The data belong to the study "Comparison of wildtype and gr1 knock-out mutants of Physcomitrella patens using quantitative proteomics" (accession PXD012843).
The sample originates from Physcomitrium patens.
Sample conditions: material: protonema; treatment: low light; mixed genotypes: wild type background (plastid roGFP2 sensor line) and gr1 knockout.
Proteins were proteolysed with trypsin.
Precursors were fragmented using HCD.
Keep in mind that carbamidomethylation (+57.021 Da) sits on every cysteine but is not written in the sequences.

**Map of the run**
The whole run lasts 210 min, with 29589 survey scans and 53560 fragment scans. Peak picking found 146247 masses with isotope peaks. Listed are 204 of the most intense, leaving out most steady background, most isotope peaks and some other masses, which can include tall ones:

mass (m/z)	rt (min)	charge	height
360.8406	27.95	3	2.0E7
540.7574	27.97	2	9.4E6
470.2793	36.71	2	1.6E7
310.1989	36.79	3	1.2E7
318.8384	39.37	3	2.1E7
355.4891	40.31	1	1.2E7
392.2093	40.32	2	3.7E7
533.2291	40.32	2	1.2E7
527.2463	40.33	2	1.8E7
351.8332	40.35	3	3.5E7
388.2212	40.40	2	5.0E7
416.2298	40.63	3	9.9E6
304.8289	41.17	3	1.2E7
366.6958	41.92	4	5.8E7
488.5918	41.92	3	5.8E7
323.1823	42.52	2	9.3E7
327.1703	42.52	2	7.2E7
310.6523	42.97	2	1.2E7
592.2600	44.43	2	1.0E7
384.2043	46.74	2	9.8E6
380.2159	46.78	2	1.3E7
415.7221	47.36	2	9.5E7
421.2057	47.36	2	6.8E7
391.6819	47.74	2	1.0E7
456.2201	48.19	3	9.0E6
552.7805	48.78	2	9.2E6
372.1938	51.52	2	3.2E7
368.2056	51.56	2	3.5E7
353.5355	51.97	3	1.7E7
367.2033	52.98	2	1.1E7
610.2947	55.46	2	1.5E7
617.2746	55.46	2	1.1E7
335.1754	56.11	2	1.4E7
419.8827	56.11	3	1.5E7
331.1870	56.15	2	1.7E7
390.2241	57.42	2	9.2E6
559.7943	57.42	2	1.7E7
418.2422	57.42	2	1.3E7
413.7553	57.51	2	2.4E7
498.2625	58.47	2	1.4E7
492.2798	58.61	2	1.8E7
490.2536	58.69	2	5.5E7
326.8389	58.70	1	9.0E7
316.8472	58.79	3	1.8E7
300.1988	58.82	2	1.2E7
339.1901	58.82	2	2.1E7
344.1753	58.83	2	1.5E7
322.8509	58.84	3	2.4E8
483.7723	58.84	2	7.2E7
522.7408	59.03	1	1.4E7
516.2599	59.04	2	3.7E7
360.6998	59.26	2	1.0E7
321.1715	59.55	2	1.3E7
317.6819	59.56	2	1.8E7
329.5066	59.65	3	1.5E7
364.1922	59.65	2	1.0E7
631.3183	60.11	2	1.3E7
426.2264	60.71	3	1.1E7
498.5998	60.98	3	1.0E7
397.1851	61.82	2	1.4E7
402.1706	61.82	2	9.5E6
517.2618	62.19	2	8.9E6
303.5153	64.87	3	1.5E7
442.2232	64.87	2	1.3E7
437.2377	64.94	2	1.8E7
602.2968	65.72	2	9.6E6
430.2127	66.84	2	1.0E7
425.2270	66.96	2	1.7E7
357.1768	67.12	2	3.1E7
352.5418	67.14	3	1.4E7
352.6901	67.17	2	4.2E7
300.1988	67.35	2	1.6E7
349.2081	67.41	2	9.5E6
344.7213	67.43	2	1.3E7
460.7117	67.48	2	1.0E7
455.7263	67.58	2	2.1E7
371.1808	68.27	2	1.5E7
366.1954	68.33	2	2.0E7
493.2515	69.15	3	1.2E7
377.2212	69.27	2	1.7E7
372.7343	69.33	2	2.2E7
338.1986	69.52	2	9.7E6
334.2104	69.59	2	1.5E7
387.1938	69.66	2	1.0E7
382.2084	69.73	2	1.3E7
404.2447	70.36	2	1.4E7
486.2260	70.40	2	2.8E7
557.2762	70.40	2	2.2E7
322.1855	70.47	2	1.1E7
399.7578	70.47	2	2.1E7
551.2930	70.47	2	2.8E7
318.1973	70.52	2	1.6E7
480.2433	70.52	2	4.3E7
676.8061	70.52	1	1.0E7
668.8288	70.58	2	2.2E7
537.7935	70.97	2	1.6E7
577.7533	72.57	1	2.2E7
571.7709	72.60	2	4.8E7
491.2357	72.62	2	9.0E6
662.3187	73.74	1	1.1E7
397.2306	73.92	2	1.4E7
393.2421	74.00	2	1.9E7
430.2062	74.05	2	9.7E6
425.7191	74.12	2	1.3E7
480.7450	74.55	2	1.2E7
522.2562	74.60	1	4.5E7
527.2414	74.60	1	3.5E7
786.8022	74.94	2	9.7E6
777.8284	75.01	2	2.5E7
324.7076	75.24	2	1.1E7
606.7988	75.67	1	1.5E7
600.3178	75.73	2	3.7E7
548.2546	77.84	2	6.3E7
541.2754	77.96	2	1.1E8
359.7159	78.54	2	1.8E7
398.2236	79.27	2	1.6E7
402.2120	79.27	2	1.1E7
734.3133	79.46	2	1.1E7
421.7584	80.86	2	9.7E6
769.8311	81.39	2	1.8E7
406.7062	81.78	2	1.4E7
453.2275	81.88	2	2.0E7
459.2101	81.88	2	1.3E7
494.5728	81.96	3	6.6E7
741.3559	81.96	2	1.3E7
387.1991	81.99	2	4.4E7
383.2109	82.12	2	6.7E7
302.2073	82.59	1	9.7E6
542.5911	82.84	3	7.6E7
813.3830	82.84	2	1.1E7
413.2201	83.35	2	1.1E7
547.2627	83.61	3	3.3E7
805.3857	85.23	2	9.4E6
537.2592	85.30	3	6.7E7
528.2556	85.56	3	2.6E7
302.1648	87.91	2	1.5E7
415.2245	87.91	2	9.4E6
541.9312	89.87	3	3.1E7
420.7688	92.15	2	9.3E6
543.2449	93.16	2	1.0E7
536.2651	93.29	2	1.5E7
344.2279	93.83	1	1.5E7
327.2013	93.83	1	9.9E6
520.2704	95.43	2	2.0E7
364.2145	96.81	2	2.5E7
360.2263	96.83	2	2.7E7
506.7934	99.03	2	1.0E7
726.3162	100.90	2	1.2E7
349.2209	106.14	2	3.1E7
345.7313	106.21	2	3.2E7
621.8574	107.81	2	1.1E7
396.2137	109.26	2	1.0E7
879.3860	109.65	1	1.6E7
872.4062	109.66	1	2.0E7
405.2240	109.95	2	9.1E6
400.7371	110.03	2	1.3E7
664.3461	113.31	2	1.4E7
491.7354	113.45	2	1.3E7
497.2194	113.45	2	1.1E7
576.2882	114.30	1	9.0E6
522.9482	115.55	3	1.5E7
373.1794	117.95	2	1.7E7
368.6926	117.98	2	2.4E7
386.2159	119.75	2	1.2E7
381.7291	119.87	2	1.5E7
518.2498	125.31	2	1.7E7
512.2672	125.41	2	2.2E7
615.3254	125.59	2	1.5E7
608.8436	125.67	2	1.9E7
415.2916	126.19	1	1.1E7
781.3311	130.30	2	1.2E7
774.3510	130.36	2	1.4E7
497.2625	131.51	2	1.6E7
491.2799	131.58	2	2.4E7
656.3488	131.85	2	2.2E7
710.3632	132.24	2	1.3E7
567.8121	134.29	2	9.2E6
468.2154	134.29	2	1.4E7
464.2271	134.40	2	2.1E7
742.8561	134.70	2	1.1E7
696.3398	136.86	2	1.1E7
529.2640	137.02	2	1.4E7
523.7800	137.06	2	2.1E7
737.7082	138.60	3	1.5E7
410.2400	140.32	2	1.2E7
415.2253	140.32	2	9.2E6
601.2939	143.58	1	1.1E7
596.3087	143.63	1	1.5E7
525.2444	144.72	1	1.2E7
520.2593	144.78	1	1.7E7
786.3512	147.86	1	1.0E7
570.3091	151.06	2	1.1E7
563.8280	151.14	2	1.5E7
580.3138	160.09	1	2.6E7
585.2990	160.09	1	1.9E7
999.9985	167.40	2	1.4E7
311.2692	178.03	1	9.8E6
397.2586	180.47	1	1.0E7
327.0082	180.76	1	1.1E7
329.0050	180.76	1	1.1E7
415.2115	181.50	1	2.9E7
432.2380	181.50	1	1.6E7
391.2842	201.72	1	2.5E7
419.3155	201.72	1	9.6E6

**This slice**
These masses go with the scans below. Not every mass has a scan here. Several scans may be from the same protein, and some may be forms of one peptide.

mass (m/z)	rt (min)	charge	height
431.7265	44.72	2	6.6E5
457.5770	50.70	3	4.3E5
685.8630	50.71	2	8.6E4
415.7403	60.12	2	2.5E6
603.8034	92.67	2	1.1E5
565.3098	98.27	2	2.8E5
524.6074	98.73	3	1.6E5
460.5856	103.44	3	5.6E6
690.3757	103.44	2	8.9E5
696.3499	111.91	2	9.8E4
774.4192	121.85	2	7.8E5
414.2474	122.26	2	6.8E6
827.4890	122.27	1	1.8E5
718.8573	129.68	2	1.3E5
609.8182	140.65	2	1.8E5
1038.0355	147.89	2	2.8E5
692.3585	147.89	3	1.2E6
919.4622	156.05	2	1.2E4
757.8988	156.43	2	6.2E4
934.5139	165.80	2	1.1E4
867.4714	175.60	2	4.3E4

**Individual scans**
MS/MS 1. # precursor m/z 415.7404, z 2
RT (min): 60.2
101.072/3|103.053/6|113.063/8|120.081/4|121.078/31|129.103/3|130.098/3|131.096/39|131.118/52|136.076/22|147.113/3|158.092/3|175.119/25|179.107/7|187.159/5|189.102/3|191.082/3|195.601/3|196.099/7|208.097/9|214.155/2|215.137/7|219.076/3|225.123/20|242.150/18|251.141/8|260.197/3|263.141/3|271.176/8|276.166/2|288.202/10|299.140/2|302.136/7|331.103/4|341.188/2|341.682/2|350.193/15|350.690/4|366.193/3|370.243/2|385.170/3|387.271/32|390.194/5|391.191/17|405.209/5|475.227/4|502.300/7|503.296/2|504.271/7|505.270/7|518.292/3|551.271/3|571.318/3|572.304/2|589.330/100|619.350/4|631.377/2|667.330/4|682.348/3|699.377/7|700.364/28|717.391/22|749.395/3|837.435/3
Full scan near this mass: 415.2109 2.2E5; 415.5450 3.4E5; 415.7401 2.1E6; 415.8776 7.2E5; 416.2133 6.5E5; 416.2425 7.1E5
ID: LQSDVLR
ID confidence: high, 99%
Close rivals: -
What each peak is: 101.072: imm Q | 158.092: y1-NH3 | 175.119: y1 | 214.155: a2 | 225.123: b2-NH3 | 242.150: b2 | 271.176: y2-NH3 | 288.202: y2 | 302.136: internal SDV | 350.193: y6-H2O 2+ | 370.243: y3-NH3 | 387.271: y3 | 502.300: y4 | 571.318: y5-H2O | 572.304: y5-NH3 | 589.330: y5 | 699.377: y6-H2O | 700.364: y6-NH3 | 717.391: y6

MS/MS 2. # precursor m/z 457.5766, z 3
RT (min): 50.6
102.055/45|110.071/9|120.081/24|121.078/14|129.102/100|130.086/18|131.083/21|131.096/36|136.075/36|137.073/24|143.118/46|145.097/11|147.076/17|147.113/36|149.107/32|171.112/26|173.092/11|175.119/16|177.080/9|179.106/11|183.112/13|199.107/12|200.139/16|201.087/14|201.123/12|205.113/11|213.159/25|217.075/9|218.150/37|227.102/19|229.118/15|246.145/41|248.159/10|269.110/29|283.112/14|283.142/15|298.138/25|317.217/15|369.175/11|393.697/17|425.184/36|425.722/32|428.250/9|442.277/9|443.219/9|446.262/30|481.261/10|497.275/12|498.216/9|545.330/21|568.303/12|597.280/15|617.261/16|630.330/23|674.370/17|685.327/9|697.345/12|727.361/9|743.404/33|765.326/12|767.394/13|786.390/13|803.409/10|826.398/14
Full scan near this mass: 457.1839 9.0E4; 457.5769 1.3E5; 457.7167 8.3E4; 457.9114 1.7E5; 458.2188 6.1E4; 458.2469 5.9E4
ID: AKPEAAEEVEVAK
ID confidence: high, 99%
Close rivals: -
What each peak is: 102.055: imm E | 129.102: y1-H2O | 130.086: y1-NH3 | 147.113: y1 | 183.112: b2-NH3 | 200.139: b2 | 201.123: y2-NH3 | 218.150: y2 | 298.138: internal PEA | 317.217: y3 | 369.175: internal PEAA | 393.697: y7-NH3 2+ | 428.250: y4-H2O | 446.262: y4 | 497.275: b5 | 498.216: internal PEAAE | 545.330: y5 | 568.303: b6 | 674.370: y6 | 697.345: b7 | 786.390: y7-NH3 | 803.409: y7 | 826.398: b8

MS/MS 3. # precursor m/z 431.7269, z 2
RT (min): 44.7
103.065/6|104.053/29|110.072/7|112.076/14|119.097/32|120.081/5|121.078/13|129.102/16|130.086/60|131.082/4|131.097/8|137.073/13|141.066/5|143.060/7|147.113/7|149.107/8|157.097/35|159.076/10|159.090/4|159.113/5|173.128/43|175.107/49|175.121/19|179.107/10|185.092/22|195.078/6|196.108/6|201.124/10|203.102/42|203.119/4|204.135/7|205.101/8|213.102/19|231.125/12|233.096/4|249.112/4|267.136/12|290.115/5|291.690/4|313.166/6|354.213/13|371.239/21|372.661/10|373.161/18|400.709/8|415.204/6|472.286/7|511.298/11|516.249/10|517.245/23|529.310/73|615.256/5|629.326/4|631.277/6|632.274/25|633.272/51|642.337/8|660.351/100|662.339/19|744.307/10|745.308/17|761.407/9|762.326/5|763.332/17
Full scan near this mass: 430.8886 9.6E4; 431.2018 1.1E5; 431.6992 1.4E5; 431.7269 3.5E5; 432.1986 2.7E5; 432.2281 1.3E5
ID: TTMGTPVR
ID confidence: high, 99%
Close rivals: -
What each peak is: 104.053: imm M | 131.082: internal GT-CO | 141.066: internal GT-H2O | 159.076: internal GT | 175.107: a2 | 175.121: y1 | 185.092: b2-H2O | 203.102: b2 | 205.101: internal TM-CO | 233.096: internal TM | 290.115: internal TMG | 354.213: y3-NH3 | 371.239: y3 | 373.161: b4-H2O | 472.286: y4 | 511.298: y5-H2O | 529.310: y5 | 642.337: y6-H2O | 660.351: y6 | 761.407: y7

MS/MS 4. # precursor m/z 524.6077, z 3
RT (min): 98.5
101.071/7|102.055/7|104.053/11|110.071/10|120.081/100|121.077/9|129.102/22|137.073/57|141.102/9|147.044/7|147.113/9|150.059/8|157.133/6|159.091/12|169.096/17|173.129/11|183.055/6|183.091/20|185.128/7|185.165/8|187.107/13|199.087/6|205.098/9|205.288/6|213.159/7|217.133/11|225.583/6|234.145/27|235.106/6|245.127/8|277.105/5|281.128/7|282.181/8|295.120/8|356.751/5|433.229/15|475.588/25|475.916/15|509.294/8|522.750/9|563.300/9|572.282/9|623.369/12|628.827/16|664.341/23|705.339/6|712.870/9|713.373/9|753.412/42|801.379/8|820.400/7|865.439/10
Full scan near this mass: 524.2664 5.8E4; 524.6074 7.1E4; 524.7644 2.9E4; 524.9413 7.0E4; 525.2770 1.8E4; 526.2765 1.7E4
ID: FPALVSHQESLESK
ID confidence: high, 99%
Close rivals: -
What each peak is: 101.071: imm Q | 102.055: imm E | 110.071: imm H | 120.081: imm F | 129.102: y1-H2O | 147.113: y1 | 217.133: a2 | 234.145: y2 | 245.127: b2 | 282.181: internal PAL | 522.750: y9 2+ | 563.300: y5 | 572.282: y10 2+ | 628.827: y11 2+ | 664.341: y12 2+ | 712.870: y13 2+ | 713.373: y13 2+ M+1 | 820.400: y7

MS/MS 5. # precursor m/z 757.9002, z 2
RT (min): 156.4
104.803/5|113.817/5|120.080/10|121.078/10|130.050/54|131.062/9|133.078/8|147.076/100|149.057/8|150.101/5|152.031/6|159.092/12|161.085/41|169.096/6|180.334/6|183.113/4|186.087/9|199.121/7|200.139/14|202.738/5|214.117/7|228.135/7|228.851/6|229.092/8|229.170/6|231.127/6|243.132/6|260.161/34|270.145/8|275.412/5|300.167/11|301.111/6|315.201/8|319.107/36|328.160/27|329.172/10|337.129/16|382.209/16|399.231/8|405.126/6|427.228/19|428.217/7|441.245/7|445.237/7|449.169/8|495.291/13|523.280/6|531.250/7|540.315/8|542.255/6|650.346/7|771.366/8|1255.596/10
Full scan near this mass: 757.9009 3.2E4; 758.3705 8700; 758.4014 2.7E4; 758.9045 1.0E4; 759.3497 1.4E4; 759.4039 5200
ID: VGGNVISSLGDAANLQ
ID confidence: fairly high, 90%
Close rivals: -
What each peak is: 130.050: y1-NH3 | 147.076: y1 | 186.087: internal AN | 200.139: internal NL-CO | 214.117: b3 | 228.135: internal NL | 229.092: internal GGN | 243.132: y2-NH3 | 260.161: y2 | 300.167: a4 | 328.160: b4 | 399.231: a5 | 427.228: b5 | 428.217: y4-NH3 | 445.237: y4 | 523.280: b6-NH3 | 540.315: b6

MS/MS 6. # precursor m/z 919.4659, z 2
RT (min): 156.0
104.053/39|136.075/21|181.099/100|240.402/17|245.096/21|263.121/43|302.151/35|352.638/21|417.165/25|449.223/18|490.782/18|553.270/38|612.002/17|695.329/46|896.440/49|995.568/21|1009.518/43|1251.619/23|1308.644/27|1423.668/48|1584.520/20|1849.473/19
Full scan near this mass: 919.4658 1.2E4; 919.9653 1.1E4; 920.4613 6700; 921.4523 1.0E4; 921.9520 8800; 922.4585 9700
ID: LGMIDGNQIETISFSGR
ID confidence: fairly high, 90%
Close rivals: -
What each peak is: 104.053: imm M | 302.151: b3 | 553.270: y5 | 896.440: y8 | 1009.518: y9 | 1251.619: y11 | 1308.644: y12 | 1423.668: y13

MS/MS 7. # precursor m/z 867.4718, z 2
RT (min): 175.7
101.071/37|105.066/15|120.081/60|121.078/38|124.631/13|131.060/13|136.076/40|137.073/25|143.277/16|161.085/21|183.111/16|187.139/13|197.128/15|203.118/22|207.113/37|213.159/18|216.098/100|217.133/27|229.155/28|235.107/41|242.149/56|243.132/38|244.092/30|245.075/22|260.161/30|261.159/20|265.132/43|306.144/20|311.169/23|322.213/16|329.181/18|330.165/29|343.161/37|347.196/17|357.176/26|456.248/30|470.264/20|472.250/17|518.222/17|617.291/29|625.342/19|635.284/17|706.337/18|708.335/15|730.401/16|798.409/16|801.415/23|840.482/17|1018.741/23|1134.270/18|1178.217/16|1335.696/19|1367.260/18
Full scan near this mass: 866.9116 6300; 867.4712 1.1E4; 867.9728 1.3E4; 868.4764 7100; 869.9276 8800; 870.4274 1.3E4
ID: AYAETVALLDQVLSQI
ID confidence: fairly high, 90%
Close rivals: -
What each peak is: 101.071: imm Q | 136.076: imm Y | 207.113: a2 | 235.107: b2 | 242.149: y2-H2O | 243.132: y2-NH3 | 260.161: y2 | 306.144: b3 | 329.181: y3-H2O | 330.165: y3-NH3 | 343.161: internal DQV | 347.196: y3 | 357.176: internal LDQ | 470.264: internal LLDQ | 518.222: b5-H2O | 617.291: b6-H2O | 706.337: b7 | 801.415: b8-H2O

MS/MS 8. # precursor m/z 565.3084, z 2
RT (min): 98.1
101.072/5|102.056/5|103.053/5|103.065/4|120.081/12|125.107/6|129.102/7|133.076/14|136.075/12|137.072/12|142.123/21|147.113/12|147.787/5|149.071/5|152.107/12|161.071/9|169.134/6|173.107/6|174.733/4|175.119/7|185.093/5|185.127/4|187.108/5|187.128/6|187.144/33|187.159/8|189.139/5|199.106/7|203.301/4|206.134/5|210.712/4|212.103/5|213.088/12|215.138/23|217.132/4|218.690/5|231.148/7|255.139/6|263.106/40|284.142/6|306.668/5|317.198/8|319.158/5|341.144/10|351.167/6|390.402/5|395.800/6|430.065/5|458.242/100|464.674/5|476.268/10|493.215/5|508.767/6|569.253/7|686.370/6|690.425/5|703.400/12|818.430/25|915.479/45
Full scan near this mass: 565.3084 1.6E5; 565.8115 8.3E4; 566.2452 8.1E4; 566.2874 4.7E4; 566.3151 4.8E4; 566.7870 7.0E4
ID: LTPDQVESLK
ID confidence: high, 99%
Close rivals: -
What each peak is: 101.072: imm Q | 102.056: imm E | 129.102: y1-H2O | 147.113: y1 | 185.093: internal PD-CO | 187.144: a2 | 199.106: internal TP | 213.088: internal PD | 215.138: b2 | 341.144: internal PDQ | 458.242: y8 2+ | 476.268: y4 | 508.767: y9 2+ | 569.253: internal PDQVE | 686.370: y6-NH3 | 703.400: y6 | 818.430: y7 | 915.479: y8

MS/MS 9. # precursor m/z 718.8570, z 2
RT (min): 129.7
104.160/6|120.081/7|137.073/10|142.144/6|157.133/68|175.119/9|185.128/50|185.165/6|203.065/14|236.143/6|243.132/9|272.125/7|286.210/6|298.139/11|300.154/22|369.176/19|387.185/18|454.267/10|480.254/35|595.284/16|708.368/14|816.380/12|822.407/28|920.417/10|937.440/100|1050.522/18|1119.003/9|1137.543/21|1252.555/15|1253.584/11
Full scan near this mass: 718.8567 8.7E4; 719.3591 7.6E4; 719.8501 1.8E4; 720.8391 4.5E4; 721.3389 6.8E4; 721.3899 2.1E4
ID: ALDSLN[Deamidated]NLDYAAR
ID confidence: fairly high, 95%
Close rivals: -
What each peak is: 157.133: a2 | 175.119: y1 | 185.128: b2 | 203.065: internal DS | 300.154: b3 | 369.176: b4-H2O | 387.185: b4 | 480.254: y4 | 595.284: y5 | 708.368: y6 | 822.407: y7 | 920.417: y8-NH3 | 937.440: y8 | 1050.522: y9 | 1137.543: y10

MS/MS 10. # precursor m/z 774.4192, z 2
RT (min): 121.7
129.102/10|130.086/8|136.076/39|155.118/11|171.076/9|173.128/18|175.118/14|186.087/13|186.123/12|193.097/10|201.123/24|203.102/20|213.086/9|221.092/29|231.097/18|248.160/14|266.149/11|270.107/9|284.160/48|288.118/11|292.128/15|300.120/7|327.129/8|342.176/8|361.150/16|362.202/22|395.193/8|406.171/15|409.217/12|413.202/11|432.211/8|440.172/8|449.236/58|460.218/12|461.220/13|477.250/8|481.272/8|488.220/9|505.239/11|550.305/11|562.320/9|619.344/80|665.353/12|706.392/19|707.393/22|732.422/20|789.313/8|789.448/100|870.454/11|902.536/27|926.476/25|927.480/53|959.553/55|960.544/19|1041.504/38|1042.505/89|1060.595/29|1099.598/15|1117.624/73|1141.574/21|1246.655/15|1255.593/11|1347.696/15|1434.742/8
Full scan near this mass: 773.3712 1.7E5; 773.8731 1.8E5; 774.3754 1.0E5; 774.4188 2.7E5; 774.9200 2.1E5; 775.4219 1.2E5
ID: LSTEGTGLGLGISNTK
ID confidence: high, 99%
Close rivals: -
What each peak is: 129.102: y1-H2O | 130.086: y1-NH3 | 173.128: a2 | 201.123: b2 | 203.102: internal TE-CO | 213.086: internal TE-H2O | 231.097: internal TE | 248.160: y2 | 270.107: internal TEG-H2O | 284.160: b3-H2O | 288.118: internal TEG | 362.202: y3 | 413.202: b4-H2O | 432.211: y4-NH3 | 449.236: y4 | 550.305: y12-H2O 2+ | 562.320: y5 | 619.344: y6 | 665.353: y14-H2O 2+ | 732.422: y7 | 789.448: y8 | 902.536: y9 | 959.553: y10 | 1060.595: y11 | 1099.598: b12 | 1117.624: y12 | 1246.655: y13 | 1347.696: y14 | 1434.742: y15
Probable second peptide in the scan: YGANVDGYSPIYAR (2+), giving 175.118: y1 | 221.092: b2 | 292.128: b3 | 406.171: b4 | 409.217: y3 | 505.239: b5 | 706.392: y6 | 926.476: y8 | 1041.504: y9

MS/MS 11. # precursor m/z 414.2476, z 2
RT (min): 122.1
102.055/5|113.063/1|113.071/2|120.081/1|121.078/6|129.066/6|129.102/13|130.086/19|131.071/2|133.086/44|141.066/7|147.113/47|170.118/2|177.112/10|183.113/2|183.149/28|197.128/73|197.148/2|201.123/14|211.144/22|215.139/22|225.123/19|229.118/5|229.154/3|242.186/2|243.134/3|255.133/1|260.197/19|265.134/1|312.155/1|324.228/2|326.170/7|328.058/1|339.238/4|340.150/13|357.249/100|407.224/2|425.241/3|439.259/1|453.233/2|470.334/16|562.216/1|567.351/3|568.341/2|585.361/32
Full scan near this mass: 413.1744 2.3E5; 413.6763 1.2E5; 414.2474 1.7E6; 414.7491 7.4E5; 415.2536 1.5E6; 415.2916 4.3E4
ID: ELDLPLK
ID confidence: high, 98%
Close rivals: -
What each peak is: 102.055: a1 | 129.102: y1-H2O | 130.086: y1-NH3 | 147.113: y1 | 183.149: internal LP-CO | 201.123: internal LD-CO | 211.144: internal LP | 215.139: a2 | 225.123: b2-H2O | 229.118: internal LD | 242.186: y2-H2O | 243.134: b2 | 260.197: y2 | 324.228: internal LPL | 326.170: internal DLP | 339.238: y3-H2O | 340.150: b3-H2O | 357.249: y3 | 453.233: b4-H2O | 470.334: y4 | 567.351: y5-H2O | 585.361: y5

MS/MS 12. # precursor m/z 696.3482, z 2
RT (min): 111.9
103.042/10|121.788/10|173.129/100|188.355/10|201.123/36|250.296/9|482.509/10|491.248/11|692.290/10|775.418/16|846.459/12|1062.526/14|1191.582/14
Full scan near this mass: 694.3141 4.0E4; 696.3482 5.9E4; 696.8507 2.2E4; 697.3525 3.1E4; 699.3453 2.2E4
ID: SLEDTASDVEVVK
ID confidence: fairly high, 90%
Close rivals: -
What each peak is: 173.129: a2 | 201.123: b2 | 775.418: y7 | 846.459: y8 | 1062.526: y10 | 1191.582: y11

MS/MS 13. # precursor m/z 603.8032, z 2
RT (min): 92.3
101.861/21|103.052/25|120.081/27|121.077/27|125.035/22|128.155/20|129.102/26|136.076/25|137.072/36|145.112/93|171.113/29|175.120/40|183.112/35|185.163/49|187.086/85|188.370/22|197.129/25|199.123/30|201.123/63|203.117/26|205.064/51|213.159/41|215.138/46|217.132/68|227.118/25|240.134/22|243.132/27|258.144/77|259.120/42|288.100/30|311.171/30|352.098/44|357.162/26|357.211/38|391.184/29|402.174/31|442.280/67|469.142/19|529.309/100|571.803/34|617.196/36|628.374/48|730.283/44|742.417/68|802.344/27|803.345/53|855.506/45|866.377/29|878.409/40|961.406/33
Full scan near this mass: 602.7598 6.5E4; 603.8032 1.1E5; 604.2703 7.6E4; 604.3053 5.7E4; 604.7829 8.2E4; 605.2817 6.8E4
ID: M[Oxidation]GM[Oxidation]LNVSPIGR
ID confidence: high, 99%
Close rivals: -
What each peak is: 175.120: y1 | 205.064: b2 | 288.100: b3-CH4SO | 352.098: b3 | 442.280: y4 | 529.309: y5 | 571.803: precursor-CH4SO 2+ | 628.374: y6 | 742.417: y7 | 855.506: y8

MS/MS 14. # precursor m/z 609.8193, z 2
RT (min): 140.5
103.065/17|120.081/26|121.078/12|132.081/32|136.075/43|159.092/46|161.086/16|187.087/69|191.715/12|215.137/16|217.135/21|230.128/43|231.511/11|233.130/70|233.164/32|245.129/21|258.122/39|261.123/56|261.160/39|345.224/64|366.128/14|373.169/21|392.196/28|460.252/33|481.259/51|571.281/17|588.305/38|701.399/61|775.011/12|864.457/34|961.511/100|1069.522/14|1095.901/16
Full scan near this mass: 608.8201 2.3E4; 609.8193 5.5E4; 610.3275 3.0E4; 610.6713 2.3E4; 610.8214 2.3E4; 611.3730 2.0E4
ID: AWPYIQN[Deamidated]GLR
ID confidence: high, 99%
Close rivals: -
What each peak is: 136.075: imm Y | 159.092: imm W | 230.128: a2 | 233.130: internal PY-CO | 258.122: b2 | 261.123: internal PY | 345.224: y3 | 460.252: y4 | 481.259: y8 2+ | 571.281: y5-NH3 | 588.305: y5 | 701.399: y6 | 864.457: y7 | 961.511: y8

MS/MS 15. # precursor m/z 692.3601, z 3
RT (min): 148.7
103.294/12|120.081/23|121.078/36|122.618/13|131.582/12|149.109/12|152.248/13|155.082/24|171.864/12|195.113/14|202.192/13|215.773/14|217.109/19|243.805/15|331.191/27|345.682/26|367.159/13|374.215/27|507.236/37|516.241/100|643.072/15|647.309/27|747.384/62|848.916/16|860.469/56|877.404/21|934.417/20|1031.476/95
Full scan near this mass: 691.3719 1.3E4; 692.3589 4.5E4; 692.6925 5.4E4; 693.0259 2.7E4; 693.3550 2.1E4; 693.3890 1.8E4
ID: LAPPPPPFGGLPGTESADQAR
ID confidence: fairly high, 90%
Close rivals: -
What each peak is: 120.081: imm F | 155.082: internal PG | 195.113: internal PP | 374.215: y3 | 507.236: y10-H2O 2+ | 516.241: y10 2+ | 647.309: y6 | 848.916: y17 2+ | 877.404: y8 | 934.417: y9 | 1031.476: y10

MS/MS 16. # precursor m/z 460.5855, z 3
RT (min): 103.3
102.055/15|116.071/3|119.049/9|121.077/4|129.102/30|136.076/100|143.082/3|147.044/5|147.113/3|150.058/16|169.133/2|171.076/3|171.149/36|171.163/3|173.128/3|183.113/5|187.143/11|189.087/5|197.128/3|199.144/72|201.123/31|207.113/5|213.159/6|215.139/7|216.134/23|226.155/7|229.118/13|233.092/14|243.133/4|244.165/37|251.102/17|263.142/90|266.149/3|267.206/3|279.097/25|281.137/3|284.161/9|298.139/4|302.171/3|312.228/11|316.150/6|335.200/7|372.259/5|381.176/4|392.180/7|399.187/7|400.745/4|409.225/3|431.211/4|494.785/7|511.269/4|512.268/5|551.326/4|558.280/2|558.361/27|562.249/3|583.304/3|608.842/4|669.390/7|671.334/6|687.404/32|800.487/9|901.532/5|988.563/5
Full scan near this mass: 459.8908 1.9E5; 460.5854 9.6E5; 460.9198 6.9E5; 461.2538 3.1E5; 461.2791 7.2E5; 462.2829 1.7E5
ID: YDLSTIEVSKPK
ID confidence: high, 99%
Close rivals: -
What each peak is: 102.055: imm E | 129.102: y1-H2O | 136.076: imm Y | 147.113: y1 | 226.155: y2-H2O | 244.165: y2 | 251.102: a2 | 279.097: b2 | 284.161: internal LST-H2O | 298.139: internal DLS-H2O | 302.171: internal LST | 316.150: internal DLS | 335.200: y6-H2O 2+ | 372.259: y3 | 392.180: b3 | 400.745: y7 2+ | 431.211: internal STIE | 494.785: y9 2+ | 551.326: y10 2+ | 558.361: y5 | 562.249: b5-H2O | 608.842: y11 2+ | 669.390: y6-H2O | 687.404: y6 | 800.487: y7 | 901.532: y8 | 988.563: y9

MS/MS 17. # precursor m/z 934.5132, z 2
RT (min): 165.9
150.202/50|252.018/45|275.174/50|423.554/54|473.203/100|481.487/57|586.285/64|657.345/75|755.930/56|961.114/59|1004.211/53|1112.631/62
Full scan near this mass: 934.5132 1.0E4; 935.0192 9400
ID: [Gln->pyro-Glu]-QVFDLAVEKPEQILQK
ID confidence: fairly high, 90%
Close rivals: -
What each peak is: 275.174: y2 | 473.203: b4 | 586.285: b5 | 755.930: y13 2+ | 1112.631: y9

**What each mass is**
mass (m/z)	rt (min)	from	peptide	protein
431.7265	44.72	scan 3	TTMGTPVR	Ribosomal protein (A9S177)
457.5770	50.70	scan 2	AKPEAAEEVEVAK	Formamidopyrimidine-DNA glycosylase catalytic domain-containing protein (A0A2K1IHH8)
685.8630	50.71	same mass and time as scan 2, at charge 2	AKPEAAEEVEVAK	Formamidopyrimidine-DNA glycosylase catalytic domain-containing protein (A0A2K1IHH8)
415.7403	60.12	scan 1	LQSDVLR	Ribosomal protein (A9S177)
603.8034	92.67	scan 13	M[Oxidation]GM[Oxidation]LNVSPIGR	Phosphomannomutase (A9SYE1)
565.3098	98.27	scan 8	LTPDQVESLK	Inhibitor I9 domain-containing protein (A0A2K1IN07)
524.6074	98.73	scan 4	FPALVSHQESLESK	a variant or close relative of Ribosomal protein (A9S177)
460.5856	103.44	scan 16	YDLSTIEVSKPK	Uncharacterized protein (A9T876)
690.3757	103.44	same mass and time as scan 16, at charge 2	YDLSTIEVSKPK	Uncharacterized protein (A9T876)
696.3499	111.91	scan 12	SLEDTASDVEVVK	Uncharacterized protein (A0A2K1J492)
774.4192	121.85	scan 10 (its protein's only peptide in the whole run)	LSTEGTGLGLGISNTK	PSII 6.1 kDa protein (Q9AXN8) (rests on one peptide)
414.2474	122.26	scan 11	ELDLPLK	Uncharacterized protein (A9T876)
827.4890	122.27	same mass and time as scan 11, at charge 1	ELDLPLK	Uncharacterized protein (A9T876)
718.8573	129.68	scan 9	ALDSLN[Deamidated]NLDYAAR	Uncharacterized protein (A9T876)
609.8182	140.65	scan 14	AWPYIQN[Deamidated]GLR	Uncharacterized protein (A9T876)
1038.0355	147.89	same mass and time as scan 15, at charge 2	LAPPPPPFGGLPGTESADQAR	Uncharacterized protein (A9T876)
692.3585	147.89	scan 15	LAPPPPPFGGLPGTESADQAR	Uncharacterized protein (A9T876)
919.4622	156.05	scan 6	LGMIDGNQIETISFSGR	Formamidopyrimidine-DNA glycosylase catalytic domain-containing protein (A0A2K1IHH8)
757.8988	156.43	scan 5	VGGNVISSLGDAANLQ	Inhibitor I9 domain-containing protein (A0A2K1IN07)
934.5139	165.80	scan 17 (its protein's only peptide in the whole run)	[Gln->pyro-Glu]-QVFDLAVEKPEQILQK	Diacylglycerol kinase (A0A2K1KTW9) (rests on one peptide)
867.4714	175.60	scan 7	AYAETVALLDQVLSQI	Uncharacterized protein (A9T876)

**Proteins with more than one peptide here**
- Scans 1, 3 and 4: 3 peptides of Ribosomal protein (LOC112273603, A9S177) or of its close relatives.
- Scans 2 and 6: 2 peptides of Formamidopyrimidine-DNA glycosylase catalytic domain-containing protein (LOC112276680, A0A2K1IHH8). These scans cover residues 251-267 and 446-458 of its 518 residues.
- Scans 5 and 8: 2 peptides of Inhibitor I9 domain-containing protein (LOC112275146, A0A2K1IN07). These scans cover residues 109-118 and 151-166 of its 166 residues.
- Scans 7, 9, 11, 14, 15 and 16: 6 peptides of Uncharacterized protein (LOC112290888, A9T876). These scans cover residues 83-110, 145-154, 162-173, 186-198 and 208-223 of its 223 residues.